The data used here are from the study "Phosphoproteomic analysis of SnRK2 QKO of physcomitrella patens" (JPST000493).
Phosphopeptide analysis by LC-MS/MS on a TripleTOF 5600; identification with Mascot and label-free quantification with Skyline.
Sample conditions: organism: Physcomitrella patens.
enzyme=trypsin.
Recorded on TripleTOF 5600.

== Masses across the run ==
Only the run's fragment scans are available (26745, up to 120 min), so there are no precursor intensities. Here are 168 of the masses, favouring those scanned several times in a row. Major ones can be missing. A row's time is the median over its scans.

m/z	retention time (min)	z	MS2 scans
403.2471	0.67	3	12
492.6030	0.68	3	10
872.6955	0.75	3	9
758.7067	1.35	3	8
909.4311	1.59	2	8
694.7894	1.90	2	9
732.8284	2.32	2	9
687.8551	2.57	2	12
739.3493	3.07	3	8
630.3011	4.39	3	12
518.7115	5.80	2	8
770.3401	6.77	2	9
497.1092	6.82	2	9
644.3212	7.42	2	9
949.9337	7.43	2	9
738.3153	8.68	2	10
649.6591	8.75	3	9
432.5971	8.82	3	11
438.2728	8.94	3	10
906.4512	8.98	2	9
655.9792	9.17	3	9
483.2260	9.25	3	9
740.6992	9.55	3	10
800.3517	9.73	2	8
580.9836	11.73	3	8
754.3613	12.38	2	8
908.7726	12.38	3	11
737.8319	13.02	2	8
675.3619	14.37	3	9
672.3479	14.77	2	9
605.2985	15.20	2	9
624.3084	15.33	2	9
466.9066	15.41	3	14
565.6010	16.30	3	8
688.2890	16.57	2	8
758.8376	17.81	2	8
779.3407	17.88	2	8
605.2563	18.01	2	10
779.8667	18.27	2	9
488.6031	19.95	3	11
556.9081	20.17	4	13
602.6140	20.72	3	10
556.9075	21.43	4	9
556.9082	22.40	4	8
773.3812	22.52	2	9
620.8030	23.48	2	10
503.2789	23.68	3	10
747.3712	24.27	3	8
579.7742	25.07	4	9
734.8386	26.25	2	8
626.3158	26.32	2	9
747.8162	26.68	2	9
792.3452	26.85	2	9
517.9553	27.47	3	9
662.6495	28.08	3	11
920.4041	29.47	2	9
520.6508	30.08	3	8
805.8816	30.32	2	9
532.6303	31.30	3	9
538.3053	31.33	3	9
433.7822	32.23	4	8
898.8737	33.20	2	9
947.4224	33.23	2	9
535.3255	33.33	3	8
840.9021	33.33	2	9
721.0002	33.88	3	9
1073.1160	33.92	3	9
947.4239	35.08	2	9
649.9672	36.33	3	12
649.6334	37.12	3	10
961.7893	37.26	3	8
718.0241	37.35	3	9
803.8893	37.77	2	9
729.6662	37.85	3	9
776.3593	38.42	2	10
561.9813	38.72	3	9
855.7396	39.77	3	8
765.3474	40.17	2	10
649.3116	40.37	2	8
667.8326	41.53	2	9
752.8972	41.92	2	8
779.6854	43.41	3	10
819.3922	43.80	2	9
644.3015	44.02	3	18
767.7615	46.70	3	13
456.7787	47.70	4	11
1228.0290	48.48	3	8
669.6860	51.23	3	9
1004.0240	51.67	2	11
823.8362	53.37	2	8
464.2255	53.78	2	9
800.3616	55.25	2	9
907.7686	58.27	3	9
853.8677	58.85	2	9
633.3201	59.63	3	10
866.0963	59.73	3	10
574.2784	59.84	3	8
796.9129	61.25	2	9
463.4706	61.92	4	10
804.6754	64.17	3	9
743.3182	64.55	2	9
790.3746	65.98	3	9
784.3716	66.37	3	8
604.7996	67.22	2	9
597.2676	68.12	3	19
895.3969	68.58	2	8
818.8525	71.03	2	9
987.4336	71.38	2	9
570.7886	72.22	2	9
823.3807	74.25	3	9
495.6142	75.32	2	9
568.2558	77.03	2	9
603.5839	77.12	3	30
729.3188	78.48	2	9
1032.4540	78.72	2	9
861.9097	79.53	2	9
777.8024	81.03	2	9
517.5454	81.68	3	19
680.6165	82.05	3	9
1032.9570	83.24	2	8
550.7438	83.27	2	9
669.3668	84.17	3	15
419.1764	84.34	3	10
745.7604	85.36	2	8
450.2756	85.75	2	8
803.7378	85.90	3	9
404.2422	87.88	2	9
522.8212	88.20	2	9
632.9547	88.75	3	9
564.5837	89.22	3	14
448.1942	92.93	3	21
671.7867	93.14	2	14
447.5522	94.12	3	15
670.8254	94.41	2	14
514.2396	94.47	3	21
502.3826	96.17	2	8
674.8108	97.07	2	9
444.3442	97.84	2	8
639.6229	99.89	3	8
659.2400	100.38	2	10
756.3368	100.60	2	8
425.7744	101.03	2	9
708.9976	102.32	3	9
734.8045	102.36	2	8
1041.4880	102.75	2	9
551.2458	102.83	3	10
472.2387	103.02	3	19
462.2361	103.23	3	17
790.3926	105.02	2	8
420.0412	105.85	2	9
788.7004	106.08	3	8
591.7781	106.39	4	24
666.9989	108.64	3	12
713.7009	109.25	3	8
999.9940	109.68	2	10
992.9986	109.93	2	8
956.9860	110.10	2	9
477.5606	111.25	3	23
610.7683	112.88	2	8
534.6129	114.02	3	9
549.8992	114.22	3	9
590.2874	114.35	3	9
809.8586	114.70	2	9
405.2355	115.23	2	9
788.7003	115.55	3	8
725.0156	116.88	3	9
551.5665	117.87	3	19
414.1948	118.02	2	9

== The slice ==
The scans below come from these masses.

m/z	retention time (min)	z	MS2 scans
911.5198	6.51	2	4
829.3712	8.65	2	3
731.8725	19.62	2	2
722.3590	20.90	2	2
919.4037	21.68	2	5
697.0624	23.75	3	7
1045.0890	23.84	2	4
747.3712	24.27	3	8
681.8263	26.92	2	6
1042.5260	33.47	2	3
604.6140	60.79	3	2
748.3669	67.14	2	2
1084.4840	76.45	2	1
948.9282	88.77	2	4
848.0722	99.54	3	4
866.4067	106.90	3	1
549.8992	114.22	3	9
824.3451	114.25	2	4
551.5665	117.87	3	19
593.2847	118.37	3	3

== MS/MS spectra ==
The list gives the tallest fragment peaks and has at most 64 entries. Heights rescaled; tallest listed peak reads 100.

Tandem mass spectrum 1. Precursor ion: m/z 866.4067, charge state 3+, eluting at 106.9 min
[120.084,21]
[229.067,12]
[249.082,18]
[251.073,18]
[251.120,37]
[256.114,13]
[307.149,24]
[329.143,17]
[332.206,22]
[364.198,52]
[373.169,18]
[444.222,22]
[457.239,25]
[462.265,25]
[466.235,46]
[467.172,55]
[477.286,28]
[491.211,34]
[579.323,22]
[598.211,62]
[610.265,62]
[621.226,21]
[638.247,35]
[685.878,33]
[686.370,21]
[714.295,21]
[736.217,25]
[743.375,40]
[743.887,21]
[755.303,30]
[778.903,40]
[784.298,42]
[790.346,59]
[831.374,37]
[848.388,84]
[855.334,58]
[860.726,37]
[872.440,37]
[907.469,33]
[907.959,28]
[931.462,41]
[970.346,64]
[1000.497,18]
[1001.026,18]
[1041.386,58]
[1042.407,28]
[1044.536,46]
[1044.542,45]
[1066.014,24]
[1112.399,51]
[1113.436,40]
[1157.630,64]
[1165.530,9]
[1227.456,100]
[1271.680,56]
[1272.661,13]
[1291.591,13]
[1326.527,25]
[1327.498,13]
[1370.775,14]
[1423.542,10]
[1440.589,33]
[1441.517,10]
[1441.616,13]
Assignment: [+42.0106]-AHIISHTEILNVDAADAWMC[+57.0215]C[+57.0215]K
Confidence in the match: 0.99
Runners-up: none
Assigned peaks:
  307.149 y(2)
  329.143 int(NVD)
  364.198 b(3)
  466.235 b(8)++
  467.172 y(3)
  477.286 b(4)
  579.323 b(10)++
  598.211 y(4)
  685.878 b(12)++
  743.375 b(13)++
  778.903 b(14)++
  784.298 y(5)
  855.334 y(6)
  860.726 precursor-NH3+++
  907.469 b(17)++
  931.462 b(8)
  970.346 y(7)
  1000.497 b(18)++
  1041.386 y(8)
  1044.542 b(9)
  1066.014 b(19)++
  1157.630 b(10)
  1165.530 y(20)-NH3++
  1227.456 y(10)
  1271.680 b(11)
  1326.527 y(11)
  1423.542 y(12)-NH3
  1440.589 y(12)

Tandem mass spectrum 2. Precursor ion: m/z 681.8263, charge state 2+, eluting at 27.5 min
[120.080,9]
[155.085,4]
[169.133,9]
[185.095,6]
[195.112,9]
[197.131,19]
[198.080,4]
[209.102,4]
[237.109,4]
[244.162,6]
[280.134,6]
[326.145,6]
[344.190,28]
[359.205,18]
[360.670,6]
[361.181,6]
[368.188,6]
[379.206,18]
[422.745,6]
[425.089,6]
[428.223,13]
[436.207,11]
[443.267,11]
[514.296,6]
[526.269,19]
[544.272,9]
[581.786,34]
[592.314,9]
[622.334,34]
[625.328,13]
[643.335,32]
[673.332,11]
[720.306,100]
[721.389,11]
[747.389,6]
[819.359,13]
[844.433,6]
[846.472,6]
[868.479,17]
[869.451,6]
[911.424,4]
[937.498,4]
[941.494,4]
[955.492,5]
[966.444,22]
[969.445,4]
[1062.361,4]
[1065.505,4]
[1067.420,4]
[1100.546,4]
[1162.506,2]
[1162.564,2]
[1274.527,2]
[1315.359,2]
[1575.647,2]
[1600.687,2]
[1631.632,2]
Assignment: EAPVFVPPS[+79.9663]PSR
Confidence in the match: 0.98
Runners-up: none
Assigned peaks:
  120.080 imm(F)
  195.112 int(PP)
  280.134 b(3)-H2O
  359.205 y(3)
  428.223 y(4)-H3PO4
  443.267 int(PVFV)
  526.269 b(5)-H2O
  544.272 b(5)
  581.786 y(10)++
  622.334 y(6)-H3PO4
  625.328 b(6)-H2O
  643.335 b(6)
  720.306 y(6)
  721.389 y(7)-H3PO4
  868.479 y(8)-H3PO4
  966.444 y(8)
  1065.505 y(9)
  1162.564 y(10)

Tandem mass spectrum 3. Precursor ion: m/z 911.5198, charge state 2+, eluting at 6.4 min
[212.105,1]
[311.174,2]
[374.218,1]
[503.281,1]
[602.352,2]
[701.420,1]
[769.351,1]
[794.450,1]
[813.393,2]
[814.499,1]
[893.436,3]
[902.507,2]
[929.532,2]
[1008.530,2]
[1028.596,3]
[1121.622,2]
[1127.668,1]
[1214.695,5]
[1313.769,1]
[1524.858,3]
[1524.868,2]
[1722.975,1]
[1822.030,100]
Assignment: VPTPNVSVVDLVVQVEK
Confidence in the match: 0.80
Runners-up: VPTPNVSVVDLVVNIEK (confidence 0.20)
Assigned peaks (first sequence):
  503.281 y(4)
  602.352 y(5)
  701.420 y(6)
  794.450 b(8)
  814.499 y(7)
  902.507 precursor-H2O++
  929.532 y(8)
  1008.530 b(10)
  1028.596 y(9)
  1121.622 b(11)
  1127.668 y(10)
  1214.695 y(11)
  1313.769 y(12)
  1524.868 y(14)
  1722.975 y(16)
  1822.030 precursor

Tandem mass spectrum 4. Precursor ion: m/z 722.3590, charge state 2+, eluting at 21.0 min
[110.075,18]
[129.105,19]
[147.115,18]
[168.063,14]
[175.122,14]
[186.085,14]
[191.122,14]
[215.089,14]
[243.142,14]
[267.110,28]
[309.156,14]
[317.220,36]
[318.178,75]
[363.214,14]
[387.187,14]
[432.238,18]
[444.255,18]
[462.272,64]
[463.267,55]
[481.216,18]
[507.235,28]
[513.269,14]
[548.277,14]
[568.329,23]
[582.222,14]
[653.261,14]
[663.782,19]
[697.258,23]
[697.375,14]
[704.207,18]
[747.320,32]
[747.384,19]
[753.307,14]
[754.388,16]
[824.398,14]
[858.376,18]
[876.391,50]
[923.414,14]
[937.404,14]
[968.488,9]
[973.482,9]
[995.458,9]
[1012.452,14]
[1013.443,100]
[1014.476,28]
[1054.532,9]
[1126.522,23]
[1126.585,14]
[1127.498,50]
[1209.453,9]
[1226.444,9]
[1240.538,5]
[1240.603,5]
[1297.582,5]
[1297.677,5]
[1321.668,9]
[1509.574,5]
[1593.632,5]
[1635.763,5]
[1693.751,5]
Assignment: AFVIHEAEDDLGK
Confidence in the match: 0.99
Runners-up: none
Assigned peaks:
  147.115 y(1)
  317.220 y(3)
  318.178 b(3)
  432.238 y(4)
  507.235 y(9)++
  568.329 b(5)
  697.375 b(6)
  858.376 y(8)-H2O
  876.391 y(8)
  995.458 y(9)-H2O
  1013.443 y(9)
  1126.522 y(10)
  1127.498 b(10)
  1240.603 b(11)
  1297.582 b(12)

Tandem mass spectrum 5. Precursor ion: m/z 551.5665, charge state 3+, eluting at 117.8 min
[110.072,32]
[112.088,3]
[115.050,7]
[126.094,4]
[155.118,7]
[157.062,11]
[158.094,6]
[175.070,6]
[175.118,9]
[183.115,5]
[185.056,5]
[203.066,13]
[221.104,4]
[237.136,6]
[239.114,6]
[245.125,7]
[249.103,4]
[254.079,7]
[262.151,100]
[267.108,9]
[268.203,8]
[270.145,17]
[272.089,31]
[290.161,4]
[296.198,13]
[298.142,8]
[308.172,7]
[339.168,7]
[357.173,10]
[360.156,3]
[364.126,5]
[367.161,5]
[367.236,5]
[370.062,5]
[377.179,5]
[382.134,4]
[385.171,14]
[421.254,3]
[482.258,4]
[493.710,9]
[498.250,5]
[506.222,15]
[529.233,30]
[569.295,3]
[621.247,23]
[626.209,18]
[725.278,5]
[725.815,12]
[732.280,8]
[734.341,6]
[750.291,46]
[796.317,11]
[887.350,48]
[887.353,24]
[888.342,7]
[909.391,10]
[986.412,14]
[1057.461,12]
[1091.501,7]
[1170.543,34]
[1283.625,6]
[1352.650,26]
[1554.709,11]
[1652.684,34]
Assignment: SDS[+79.9663]LLAVHEDEDSR
Confidence in the match: 0.99
Runners-up: none
Assigned peaks:
  110.072 imm(H)
  112.088 imm(R-NH3)
  158.094 y(1)-NH3
  175.070 a(2)
  175.118 y(1)
  185.056 b(2)-H2O
  203.066 b(2)
  237.136 int(VH)
  239.114 int(HE-CO)
  245.125 y(2)-NH3
  262.151 y(2)
  267.108 int(HE)
  272.089 b(3)-H3PO4
  308.172 int(AVH)
  360.156 y(3)-NH3
  364.126 int(HED-H2O)
  370.062 b(3)
  377.179 y(3)
  382.134 int(HED)
  385.171 b(4)-H3PO4
  421.254 int(LAVH)
  493.710 y(8)++
  498.250 b(5)-H3PO4
  506.222 y(4)
  529.233 y(9)++
  569.295 b(6)-H3PO4
  621.247 y(5)
  725.815 y(12)++
  732.280 y(6)-H2O
  734.341 y(13)-H3PO4++
  750.291 y(6)
  887.350 y(7)
  986.412 y(8)
  1057.461 y(9)
  1170.543 y(10)
  1283.625 y(11)
  1352.650 y(12)-H3PO4
  1652.684 precursor

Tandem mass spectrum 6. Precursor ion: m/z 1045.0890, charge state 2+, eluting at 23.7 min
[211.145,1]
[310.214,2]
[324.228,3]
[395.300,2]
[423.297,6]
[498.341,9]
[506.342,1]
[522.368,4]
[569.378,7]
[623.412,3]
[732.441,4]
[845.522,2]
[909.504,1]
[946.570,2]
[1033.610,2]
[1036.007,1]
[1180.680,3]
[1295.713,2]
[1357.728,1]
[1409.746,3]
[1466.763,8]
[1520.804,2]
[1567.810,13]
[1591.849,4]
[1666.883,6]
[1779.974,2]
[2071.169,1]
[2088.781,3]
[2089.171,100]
Assignment: VPIIVTGNDFSTLYAPLIR
Confidence in the match: 0.99
Runners-up: none
Assigned peaks:
  211.145 int(PI)
  310.214 b(3)
  324.228 int(PII)
  395.300 a(4)
  423.297 b(4)
  498.341 y(4)
  522.368 b(5)
  569.378 y(5)
  623.412 b(6)
  732.441 y(6)
  845.522 y(7)
  909.504 b(9)
  946.570 y(8)
  1033.610 y(9)
  1180.680 y(10)
  1295.713 y(11)
  1357.728 b(13)
  1409.746 y(12)
  1466.763 y(13)
  1520.804 b(14)
  1567.810 y(14)
  1591.849 b(15)
  1666.883 y(15)
  1779.974 y(16)
  2089.171 precursor

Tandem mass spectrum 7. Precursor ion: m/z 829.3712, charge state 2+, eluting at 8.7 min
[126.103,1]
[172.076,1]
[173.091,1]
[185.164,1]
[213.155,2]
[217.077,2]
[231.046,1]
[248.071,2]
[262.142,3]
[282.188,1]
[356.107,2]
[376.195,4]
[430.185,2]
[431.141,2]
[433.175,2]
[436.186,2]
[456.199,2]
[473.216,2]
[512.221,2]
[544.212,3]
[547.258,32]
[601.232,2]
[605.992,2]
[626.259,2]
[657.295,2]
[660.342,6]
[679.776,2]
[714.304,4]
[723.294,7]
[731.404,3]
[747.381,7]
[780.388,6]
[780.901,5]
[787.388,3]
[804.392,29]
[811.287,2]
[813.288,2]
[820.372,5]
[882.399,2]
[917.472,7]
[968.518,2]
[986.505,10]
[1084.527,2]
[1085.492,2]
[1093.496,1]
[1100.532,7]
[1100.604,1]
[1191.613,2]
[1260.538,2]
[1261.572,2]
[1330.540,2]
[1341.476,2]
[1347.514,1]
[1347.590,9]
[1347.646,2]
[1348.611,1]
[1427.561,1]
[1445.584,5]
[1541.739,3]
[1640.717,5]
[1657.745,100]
Assignment: LVSC[+57.0215]NS[+79.9663]LGSIGNGGSR
Confidence in the match: 0.99
Runners-up: none
Assigned peaks:
  185.164 a(2)
  248.071 int(SC[+57.0215])
  376.195 y(4)
  473.216 y(5)-NH3
  547.258 y(6)
  660.342 y(7)
  679.776 y(13)++
  714.304 y(14)-H2O++
  723.294 y(14)++
  747.381 y(8)
  780.388 precursor-H3PO4++
  804.392 y(9)
  820.372 precursor-H2O++
  917.472 y(10)
  986.505 y(11)-H3PO4
  1093.496 b(10)-H2O
  1100.532 y(12)-H3PO4
  1347.590 y(14)-H3PO4
  1427.561 y(14)-H2O
  1445.584 y(14)
  1657.745 precursor

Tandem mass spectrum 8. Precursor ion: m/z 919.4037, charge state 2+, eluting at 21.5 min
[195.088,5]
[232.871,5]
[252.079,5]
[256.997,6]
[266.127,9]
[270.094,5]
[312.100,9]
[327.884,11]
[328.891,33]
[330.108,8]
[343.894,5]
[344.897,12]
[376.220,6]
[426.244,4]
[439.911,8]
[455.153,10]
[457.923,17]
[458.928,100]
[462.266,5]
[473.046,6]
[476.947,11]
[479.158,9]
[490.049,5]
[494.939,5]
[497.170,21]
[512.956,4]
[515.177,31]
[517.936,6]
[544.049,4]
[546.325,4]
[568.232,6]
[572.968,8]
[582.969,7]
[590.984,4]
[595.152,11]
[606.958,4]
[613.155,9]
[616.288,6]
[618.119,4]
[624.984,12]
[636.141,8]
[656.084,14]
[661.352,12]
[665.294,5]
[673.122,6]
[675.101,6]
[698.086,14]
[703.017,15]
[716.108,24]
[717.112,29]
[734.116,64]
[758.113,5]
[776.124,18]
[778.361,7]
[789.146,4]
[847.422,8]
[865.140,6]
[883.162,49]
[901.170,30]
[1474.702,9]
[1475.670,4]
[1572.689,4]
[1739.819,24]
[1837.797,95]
Assignment: GHAPLFEDGTVGS[+79.9663]EDVK
Confidence in the match: 0.45
Runners-up: GHAPLFEDGT[+79.9663]VGSEDVK (confidence 0.15); something unlisted (confidence 0.40)
Assigned peaks (first sequence):
  195.088 b(2)
  266.127 b(3)
  616.288 y(6)-H3PO4
  1474.702 y(14)-H3PO4
  1572.689 y(14)
  1837.797 precursor

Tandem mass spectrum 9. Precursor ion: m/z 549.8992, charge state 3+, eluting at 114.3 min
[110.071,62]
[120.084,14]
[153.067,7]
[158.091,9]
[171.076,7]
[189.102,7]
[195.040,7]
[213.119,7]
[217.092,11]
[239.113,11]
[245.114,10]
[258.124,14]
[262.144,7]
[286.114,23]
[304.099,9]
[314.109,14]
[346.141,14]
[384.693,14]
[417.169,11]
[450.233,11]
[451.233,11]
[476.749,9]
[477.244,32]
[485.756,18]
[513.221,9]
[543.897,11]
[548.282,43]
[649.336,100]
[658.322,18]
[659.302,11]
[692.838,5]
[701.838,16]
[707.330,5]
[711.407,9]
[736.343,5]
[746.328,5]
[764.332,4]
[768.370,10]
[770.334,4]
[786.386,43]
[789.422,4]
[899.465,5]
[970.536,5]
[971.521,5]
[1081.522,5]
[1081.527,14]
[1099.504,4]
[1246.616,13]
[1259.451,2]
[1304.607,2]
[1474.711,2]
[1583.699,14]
Assignment: M[+15.9949]SS[+79.9663]FEALHTATNSR
Confidence in the match: 0.90
Runners-up: M[+15.9949]S[+79.9663]SFEALHTATNSR (confidence 0.05)
Assigned peaks (first sequence):
  110.071 imm(H)
  158.091 y(1)-NH3
  171.076 b(2)-CH4SO
  239.113 int(HT)
  304.099 b(3)-H3PO4
  384.693 y(7)-H2O++
  450.233 y(8)++
  451.233 int(EALH)
  476.749 y(9)-H2O++
  477.244 y(4)
  485.756 y(9)++
  543.897 precursor-H2O+++
  548.282 y(5)
  649.336 y(6)
  658.322 y(12)-H3PO4++
  701.838 y(13)-H3PO4++
  764.332 b(7)-H3PO4
  768.370 y(7)-H2O
  786.386 y(7)
  899.465 y(8)
  1081.527 y(10)-H2O
  1246.616 y(11)

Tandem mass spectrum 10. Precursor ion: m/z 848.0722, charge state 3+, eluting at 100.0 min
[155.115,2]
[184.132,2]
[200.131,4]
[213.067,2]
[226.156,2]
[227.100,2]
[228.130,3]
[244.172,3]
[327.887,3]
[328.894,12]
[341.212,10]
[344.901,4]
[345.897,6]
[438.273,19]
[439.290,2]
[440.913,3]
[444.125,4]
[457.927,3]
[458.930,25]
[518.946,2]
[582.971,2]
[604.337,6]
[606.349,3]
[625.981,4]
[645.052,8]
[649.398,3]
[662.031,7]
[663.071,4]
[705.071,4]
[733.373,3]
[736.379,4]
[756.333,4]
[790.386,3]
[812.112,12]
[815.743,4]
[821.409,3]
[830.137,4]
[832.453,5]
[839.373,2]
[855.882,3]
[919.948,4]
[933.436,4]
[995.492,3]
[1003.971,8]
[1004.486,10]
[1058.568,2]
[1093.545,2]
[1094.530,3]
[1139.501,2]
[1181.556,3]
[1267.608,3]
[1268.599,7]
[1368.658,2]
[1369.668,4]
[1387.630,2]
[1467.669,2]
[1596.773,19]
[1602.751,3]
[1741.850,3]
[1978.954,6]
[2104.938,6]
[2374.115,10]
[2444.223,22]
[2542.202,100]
Assignment: APSPERS[+79.9663]PEPERAPEPEPAPPPK
Confidence in the match: 0.55
Runners-up: APS[+79.9663]PERSPEPERAPEPEPAPPPK (confidence 0.35)
Assigned peaks (first sequence):
  226.156 y(2)-H2O
  228.130 a(3)
  341.212 y(3)
  438.273 y(4)
  606.349 y(6)
  832.453 y(8)
  855.882 b(15)++
  919.948 b(17)-H3PO4++
  933.436 b(9)-H3PO4
  1003.971 b(19)-H3PO4++
  1058.568 y(10)
  2104.938 b(19)
  2374.115 y(21)
  2542.202 precursor

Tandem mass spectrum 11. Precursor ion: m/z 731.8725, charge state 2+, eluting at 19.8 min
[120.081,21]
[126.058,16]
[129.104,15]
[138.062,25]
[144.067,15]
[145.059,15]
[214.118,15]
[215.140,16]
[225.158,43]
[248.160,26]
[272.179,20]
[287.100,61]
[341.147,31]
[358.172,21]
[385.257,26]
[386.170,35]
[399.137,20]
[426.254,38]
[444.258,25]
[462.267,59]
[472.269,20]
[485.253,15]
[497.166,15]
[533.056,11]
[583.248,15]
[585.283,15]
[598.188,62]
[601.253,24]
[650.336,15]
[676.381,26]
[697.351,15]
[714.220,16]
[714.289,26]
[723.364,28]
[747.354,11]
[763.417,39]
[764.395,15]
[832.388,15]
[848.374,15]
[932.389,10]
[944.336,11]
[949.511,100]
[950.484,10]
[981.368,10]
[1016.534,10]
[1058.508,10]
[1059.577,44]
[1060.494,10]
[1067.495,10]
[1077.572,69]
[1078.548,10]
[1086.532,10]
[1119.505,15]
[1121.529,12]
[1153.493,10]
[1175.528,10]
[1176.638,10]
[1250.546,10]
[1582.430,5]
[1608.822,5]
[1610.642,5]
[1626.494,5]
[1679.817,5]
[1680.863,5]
Assignment: DGNVQSVSVSELTK
Confidence in the match: 0.99
Runners-up: none
Assigned peaks:
  145.059 a(2)
  248.160 y(2)
  287.100 b(3)
  358.172 a(4)
  386.170 b(4)
  472.269 y(4)-H2O
  583.248 b(6)-H2O
  601.253 b(6)
  676.381 y(6)
  723.364 precursor-NH3++
  763.417 y(7)
  949.511 y(9)
  1059.577 y(10)-H2O
  1077.572 y(10)
  1176.638 y(11)

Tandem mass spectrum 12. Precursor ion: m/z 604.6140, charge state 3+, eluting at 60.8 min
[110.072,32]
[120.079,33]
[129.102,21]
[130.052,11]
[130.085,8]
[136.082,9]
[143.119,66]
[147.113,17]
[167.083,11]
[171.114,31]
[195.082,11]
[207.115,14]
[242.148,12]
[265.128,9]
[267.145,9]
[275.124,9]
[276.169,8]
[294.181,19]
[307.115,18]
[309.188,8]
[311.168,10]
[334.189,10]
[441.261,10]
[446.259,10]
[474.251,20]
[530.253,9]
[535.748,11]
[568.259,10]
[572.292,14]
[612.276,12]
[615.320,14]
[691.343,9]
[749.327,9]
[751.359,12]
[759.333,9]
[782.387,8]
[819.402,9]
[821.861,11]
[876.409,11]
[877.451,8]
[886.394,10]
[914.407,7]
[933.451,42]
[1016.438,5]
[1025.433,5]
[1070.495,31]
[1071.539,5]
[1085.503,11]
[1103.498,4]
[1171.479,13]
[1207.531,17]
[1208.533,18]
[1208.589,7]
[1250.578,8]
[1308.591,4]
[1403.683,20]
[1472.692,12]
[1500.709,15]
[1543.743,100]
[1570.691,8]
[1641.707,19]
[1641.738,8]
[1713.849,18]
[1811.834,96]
Assignment: GIAS[+79.9663]PVHHGGGFSSFFK
Confidence in the match: 0.99
Runners-up: none
Assigned peaks:
  110.072 imm(H)
  120.079 imm(F)
  129.102 y(1)-H2O
  130.085 y(1)-NH3
  143.119 a(2)
  147.113 y(1)
  171.114 b(2)
  242.148 b(3)
  275.124 int(HH)
  276.169 y(2)-H2O
  294.181 y(2)
  311.168 b(4)-H3PO4
  334.189 int(PVH)
  535.748 y(10)++
  615.320 y(5)
  819.402 y(7)
  876.409 y(8)
  933.451 y(9)
  1070.495 y(10)
  1403.683 y(13)
  1472.692 y(14)-H3PO4
  1543.743 y(15)-H3PO4
  1570.691 y(14)
  1641.707 y(15)
  1811.834 precursor

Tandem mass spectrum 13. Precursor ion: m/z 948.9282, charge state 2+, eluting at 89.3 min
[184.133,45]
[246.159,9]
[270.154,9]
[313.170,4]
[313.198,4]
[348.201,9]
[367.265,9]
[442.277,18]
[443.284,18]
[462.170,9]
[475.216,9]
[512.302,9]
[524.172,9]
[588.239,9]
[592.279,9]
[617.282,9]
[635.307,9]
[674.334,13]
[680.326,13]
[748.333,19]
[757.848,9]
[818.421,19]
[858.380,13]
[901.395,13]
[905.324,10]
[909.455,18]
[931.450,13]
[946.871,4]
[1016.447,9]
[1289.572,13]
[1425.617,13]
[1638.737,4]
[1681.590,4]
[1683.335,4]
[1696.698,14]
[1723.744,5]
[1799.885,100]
Assignment: ASLYEAEHDGSKS[+79.9663]PVAR
Confidence in the match: 0.70
Runners-up: ASLYEAEHDGS[+79.9663]KSPVAR (confidence 0.20)
Assigned peaks (first sequence):
  246.159 y(2)
  442.277 y(4)
  617.282 b(6)-H2O
  635.307 b(6)
  901.395 b(8)
  1016.447 b(9)

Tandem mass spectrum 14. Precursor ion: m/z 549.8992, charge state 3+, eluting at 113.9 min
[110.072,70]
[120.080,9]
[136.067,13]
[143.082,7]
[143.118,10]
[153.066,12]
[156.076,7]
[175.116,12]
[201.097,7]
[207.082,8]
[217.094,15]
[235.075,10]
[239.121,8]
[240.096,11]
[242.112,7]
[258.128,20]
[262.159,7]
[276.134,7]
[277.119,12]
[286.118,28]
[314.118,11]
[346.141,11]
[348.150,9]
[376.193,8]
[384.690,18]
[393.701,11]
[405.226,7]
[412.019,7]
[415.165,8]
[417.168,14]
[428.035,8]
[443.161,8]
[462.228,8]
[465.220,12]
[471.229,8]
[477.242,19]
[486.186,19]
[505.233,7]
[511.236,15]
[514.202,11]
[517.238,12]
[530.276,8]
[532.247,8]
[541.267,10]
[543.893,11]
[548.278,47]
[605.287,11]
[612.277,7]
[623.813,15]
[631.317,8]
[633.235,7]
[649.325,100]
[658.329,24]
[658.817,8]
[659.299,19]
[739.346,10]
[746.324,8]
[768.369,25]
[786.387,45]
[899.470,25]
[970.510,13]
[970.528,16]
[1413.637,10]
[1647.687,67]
The same precursor as scan 9 and at about the same time. Recurring here: that scan's y(4), y(5), y(6), y(7) and y(8).
Assignment: M[+15.9949]SS[+79.9663]FEALHTATNSR
Confidence in the match: 0.98
Runners-up: none
Assigned peaks:
  110.072 imm(H)
  120.080 imm(F)
  175.116 y(1)
  207.082 a(2)
  235.075 b(2)
  239.121 y(4)++
  277.119 int(FE)
  376.193 y(3)
  384.690 y(7)-H2O++
  393.701 y(7)++
  477.242 y(4)
  517.238 precursor-H3PO4+++
  530.276 y(5)-H2O
  541.267 y(10)-H2O++
  543.893 precursor-H2O+++
  548.278 y(5)
  623.813 y(11)++
  631.317 y(6)-H2O
  649.325 y(6)
  658.329 y(12)-H3PO4++
  768.369 y(7)-H2O
  786.387 y(7)
  899.470 y(8)
  970.510 y(9)
  1413.637 y(12)
  1647.687 precursor

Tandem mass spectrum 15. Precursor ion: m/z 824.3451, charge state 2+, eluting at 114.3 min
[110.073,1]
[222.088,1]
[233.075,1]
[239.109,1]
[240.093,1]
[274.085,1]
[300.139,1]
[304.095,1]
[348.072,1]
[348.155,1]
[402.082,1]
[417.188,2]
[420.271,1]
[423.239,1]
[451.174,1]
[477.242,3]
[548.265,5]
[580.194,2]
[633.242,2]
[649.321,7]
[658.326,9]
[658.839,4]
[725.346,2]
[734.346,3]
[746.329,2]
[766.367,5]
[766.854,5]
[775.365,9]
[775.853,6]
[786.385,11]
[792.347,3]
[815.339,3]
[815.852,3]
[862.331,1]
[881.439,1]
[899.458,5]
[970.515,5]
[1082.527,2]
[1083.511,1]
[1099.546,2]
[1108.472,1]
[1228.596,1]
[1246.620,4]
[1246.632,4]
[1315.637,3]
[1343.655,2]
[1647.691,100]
The same neutral mass as scan 9, at another charge and at about the same time. Recurring here: that scan's y(4), y(6), y(7), y(8) and y(11).
Assignment: M[+15.9949]SS[+79.9663]FEALHTATNSR
Confidence in the match: 0.90
Runners-up: M[+15.9949]S[+79.9663]SFEALHTATNSR (confidence 0.05)
Assigned peaks (first sequence):
  110.073 imm(H)
  304.095 b(3)-H3PO4
  348.155 int(FEA)
  477.242 y(4)
  649.321 y(6)
  658.326 y(12)-H3PO4++
  775.365 precursor-H3PO4++
  786.385 y(7)
  792.347 precursor-CH4SO++
  815.339 precursor-H2O++
  899.458 y(8)
  970.515 y(9)
  1082.527 y(10)-NH3
  1099.546 y(10)
  1228.596 y(11)-H2O
  1246.620 y(11)
  1315.637 y(12)-H3PO4
  1647.691 precursor

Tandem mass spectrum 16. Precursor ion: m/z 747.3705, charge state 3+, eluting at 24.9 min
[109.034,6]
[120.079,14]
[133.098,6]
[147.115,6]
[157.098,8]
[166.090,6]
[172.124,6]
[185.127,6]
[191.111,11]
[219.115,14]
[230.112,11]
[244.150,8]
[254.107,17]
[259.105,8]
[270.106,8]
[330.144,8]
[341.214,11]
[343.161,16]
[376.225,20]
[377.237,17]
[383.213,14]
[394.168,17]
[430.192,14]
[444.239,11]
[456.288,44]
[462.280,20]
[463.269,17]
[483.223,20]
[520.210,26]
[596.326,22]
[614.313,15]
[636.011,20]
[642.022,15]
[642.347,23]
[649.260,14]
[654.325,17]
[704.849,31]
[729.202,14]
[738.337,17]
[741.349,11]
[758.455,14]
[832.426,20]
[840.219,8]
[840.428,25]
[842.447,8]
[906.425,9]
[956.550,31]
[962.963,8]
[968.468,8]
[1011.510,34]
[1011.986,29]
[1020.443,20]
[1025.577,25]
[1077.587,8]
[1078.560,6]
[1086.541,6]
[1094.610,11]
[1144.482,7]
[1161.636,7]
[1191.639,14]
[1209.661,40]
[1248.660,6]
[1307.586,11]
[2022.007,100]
Assignment: AFPSSASAITPSS[+79.9663]PTSSKPALR
Confidence in the match: 0.85
Runners-up: something unlisted (confidence 0.15)
Assigned peaks:
  120.079 imm(F)
  219.115 b(2)
  343.161 int(PSSA)
  456.288 y(4)
  654.325 y(12)++
  704.849 y(13)++
  758.455 y(7)
  832.426 b(9)
  840.428 y(16)++
  956.550 y(9)
  962.963 y(19)++
  1011.510 y(20)++
  1025.577 y(10)-H3PO4
  1209.661 y(12)-H3PO4
  2022.007 y(20)

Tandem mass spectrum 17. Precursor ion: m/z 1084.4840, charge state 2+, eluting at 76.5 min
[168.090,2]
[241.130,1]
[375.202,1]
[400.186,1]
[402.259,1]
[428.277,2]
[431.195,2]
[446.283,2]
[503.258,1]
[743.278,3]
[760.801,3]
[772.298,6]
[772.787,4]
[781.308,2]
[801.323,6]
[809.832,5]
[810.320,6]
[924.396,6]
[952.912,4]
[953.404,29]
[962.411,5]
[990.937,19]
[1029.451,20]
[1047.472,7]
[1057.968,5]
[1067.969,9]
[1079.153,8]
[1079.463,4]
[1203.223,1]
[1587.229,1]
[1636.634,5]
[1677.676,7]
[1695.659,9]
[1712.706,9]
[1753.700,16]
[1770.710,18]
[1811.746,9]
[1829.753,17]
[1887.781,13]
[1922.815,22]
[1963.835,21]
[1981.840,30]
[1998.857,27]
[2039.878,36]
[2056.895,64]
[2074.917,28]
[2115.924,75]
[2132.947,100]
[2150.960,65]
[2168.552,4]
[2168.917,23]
Assignment: unknown

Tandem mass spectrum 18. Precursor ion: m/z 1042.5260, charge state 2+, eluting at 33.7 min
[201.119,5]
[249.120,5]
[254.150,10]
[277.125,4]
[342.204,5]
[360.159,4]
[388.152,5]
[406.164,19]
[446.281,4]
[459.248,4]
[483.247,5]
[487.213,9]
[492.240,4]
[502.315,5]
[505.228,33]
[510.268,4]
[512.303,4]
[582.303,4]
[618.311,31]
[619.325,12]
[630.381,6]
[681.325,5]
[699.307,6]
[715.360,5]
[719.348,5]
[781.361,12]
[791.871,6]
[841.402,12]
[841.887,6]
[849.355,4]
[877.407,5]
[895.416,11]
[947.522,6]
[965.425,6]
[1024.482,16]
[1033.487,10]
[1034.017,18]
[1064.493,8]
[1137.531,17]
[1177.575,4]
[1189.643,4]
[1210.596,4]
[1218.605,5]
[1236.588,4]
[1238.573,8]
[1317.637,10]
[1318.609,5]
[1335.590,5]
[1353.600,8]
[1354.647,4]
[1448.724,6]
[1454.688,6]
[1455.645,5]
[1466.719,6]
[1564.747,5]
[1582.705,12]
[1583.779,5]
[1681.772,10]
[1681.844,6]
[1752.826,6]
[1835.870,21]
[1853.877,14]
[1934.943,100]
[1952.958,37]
Assignment: EFEVIYNELTDTQVATVI
Confidence in the match: 0.99
Runners-up: none
Assigned peaks:
  249.120 a(2)
  342.204 int(EVI)
  388.152 b(3)-H2O
  406.164 b(3)
  487.213 b(4)-H2O
  502.315 y(5)
  505.228 b(4)
  618.311 b(5)
  630.381 y(6)
  877.407 b(7)-H2O
  895.416 b(7)
  947.522 y(9)
  1024.482 b(8)
  1034.017 precursor-NH3++
  1137.531 b(9)
  1189.643 y(11)
  1210.596 a(10)
  1238.573 b(10)
  1335.590 b(11)-H2O
  1353.600 b(11)
  1448.724 y(13)-H2O
  1454.688 b(12)
  1466.719 y(13)
  1564.747 b(13)-H2O
  1582.705 b(13)
  1681.772 b(14)
  1752.826 b(15)
  1835.870 b(16)-H2O
  1853.877 b(16)
  1934.943 b(17)-H2O
  1952.958 b(17)

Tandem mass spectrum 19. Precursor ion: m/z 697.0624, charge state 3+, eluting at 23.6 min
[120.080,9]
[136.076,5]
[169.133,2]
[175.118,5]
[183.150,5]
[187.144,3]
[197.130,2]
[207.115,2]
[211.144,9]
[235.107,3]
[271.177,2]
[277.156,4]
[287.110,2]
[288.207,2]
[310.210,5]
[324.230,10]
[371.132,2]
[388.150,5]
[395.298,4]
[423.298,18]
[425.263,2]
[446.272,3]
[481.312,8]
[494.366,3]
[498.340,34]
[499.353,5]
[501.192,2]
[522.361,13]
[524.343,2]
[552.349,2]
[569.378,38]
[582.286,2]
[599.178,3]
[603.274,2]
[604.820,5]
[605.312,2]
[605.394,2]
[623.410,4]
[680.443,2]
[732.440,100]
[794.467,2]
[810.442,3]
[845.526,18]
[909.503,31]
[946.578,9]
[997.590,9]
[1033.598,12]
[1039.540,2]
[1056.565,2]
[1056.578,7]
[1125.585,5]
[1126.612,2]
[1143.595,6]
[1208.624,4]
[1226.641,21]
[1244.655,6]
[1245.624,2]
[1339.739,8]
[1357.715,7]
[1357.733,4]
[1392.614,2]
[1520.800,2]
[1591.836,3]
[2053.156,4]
Same neutral mass as scan 6, in a different charge state and at about the same time. The peaks in common include that scan's b(14), b(15), y(4), y(5), y(6), y(7), y(8) and y(9).
Assignment: VPIIVTGNDFSTLYAPLIR
Confidence in the match: 0.98
Runners-up: none
Assigned peaks:
  120.080 imm(F)
  136.076 imm(Y)
  169.133 a(2)
  175.118 y(1)
  183.150 int(PI-CO)
  197.130 b(2)
  207.115 int(FS-CO)
  211.144 int(PI)
  235.107 int(FS)
  271.177 y(2)-NH3
  277.156 int(LY)
  288.207 y(2)
  310.210 b(3)
  324.230 int(PII)
  423.298 b(4)
  481.312 y(4)-NH3
  498.340 y(4)
  522.361 b(5)
  524.343 int(PIIVT)
  552.349 y(5)-NH3
  569.378 y(5)
  605.394 b(6)-H2O
  623.410 b(6)
  680.443 b(7)
  732.440 y(6)
  794.467 b(8)
  845.526 y(7)
  909.503 b(9)
  946.578 y(8)
  1033.598 y(9)
  1039.540 b(10)-NH3
  1056.578 b(10)
  1125.585 b(11)-H2O
  1143.595 b(11)
  1226.641 b(12)-H2O
  1244.655 b(12)
  1339.739 b(13)-H2O
  1357.733 b(13)
  1520.800 b(14)
  1591.836 b(15)

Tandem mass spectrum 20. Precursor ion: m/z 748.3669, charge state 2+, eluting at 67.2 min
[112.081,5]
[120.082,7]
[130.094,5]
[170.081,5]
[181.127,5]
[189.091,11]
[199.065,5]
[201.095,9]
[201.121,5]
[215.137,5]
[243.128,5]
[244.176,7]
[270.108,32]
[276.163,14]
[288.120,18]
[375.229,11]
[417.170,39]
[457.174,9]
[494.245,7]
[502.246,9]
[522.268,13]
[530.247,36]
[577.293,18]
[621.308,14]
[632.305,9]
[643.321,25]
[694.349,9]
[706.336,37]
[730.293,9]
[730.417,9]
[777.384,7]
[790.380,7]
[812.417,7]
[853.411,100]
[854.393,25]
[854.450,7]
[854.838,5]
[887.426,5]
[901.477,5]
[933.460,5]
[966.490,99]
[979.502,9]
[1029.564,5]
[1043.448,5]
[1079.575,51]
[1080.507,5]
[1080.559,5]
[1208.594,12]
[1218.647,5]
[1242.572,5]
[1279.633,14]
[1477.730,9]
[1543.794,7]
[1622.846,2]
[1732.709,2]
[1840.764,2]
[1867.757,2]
Assignment: DTAEIIFESDVTR
Confidence in the match: 0.99
Runners-up: none
Assigned peaks:
  120.082 imm(F)
  270.108 b(3)-H2O
  276.163 y(2)
  288.120 b(3)
  375.229 y(3)
  417.170 b(4)
  530.247 b(5)
  577.293 y(5)
  643.321 b(6)
  706.336 y(6)
  853.411 y(7)
  966.490 y(8)
  1079.575 y(9)
  1208.594 y(10)
  1279.633 y(11)

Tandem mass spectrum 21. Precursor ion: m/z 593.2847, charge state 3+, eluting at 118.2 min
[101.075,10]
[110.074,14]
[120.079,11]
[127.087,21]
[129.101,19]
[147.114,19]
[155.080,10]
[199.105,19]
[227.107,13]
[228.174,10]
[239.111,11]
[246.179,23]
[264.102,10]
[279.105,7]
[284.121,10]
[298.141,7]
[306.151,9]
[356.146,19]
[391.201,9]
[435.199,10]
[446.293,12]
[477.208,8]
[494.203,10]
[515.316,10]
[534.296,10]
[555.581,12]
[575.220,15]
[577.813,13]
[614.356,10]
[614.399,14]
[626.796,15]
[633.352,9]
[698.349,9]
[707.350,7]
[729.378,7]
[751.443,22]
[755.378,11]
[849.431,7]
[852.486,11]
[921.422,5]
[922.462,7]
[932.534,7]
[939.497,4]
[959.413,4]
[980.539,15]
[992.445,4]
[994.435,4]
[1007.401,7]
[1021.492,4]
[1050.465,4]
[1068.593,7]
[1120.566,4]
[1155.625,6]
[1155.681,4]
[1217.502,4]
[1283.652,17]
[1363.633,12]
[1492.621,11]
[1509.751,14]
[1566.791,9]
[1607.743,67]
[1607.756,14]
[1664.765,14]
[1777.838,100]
Assignment: LGPEESSGATHVS[+79.9663]TVVK
Confidence in the match: 0.95
Runners-up: none
Assigned peaks:
  110.074 imm(H)
  127.087 int(GP-CO)
  129.101 y(1)-H2O
  147.114 y(1)
  155.080 int(GP)
  246.179 y(2)
  298.141 y(5)-H2O++
  356.146 int(PEE)
  446.293 y(4)
  515.316 y(5)-H3PO4
  534.296 y(11)-H3PO4++
  577.813 y(12)-H3PO4++
  614.399 y(6)-H3PO4
  626.796 y(12)++
  751.443 y(7)-H3PO4
  755.378 y(15)-H3PO4++
  849.431 y(7)
  852.486 y(8)-H3PO4
  980.539 y(10)-H3PO4
  1021.492 y(9)
  1283.652 y(13)-H3PO4
  1363.633 y(13)-H2O
  1509.751 y(15)-H3PO4
  1566.791 y(16)-H3PO4
  1607.743 y(15)
  1664.765 y(16)
  1777.838 precursor

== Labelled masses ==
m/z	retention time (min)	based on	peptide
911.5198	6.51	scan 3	VPTPNVSVVDLVVQVEK (uncertain)
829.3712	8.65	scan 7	LVSC[+57.0215]NS[+79.9663]LGSIGNGGSR
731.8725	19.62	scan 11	DGNVQSVSVSELTK
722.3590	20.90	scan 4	AFVIHEAEDDLGK
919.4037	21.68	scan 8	GHAPLFEDGTVGS[+79.9663]EDVK (only a guess)
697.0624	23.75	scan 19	VPIIVTGNDFSTLYAPLIR
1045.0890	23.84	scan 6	VPIIVTGNDFSTLYAPLIR
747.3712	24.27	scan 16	AFPSSASAITPSS[+79.9663]PTSSKPALR
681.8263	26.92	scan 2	EAPVFVPPS[+79.9663]PSR
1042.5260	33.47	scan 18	EFEVIYNELTDTQVATVI
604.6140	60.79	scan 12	GIAS[+79.9663]PVHHGGGFSSFFK
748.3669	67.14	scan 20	DTAEIIFESDVTR
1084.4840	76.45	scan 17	not assigned
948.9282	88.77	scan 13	ASLYEAEHDGSKS[+79.9663]PVAR (site uncertain)
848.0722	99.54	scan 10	APSPERS[+79.9663]PEPERAPEPEPAPPPK (site uncertain)
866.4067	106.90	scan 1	[+42.0106]-AHIISHTEILNVDAADAWMC[+57.0215]C[+57.0215]K
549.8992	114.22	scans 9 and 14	M[+15.9949]SS[+79.9663]FEALHTATNSR
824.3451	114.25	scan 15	M[+15.9949]SS[+79.9663]FEALHTATNSR (site uncertain)
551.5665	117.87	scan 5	SDS[+79.9663]LLAVHEDEDSR
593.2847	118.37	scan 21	LGPEESSGATHVS[+79.9663]TVVK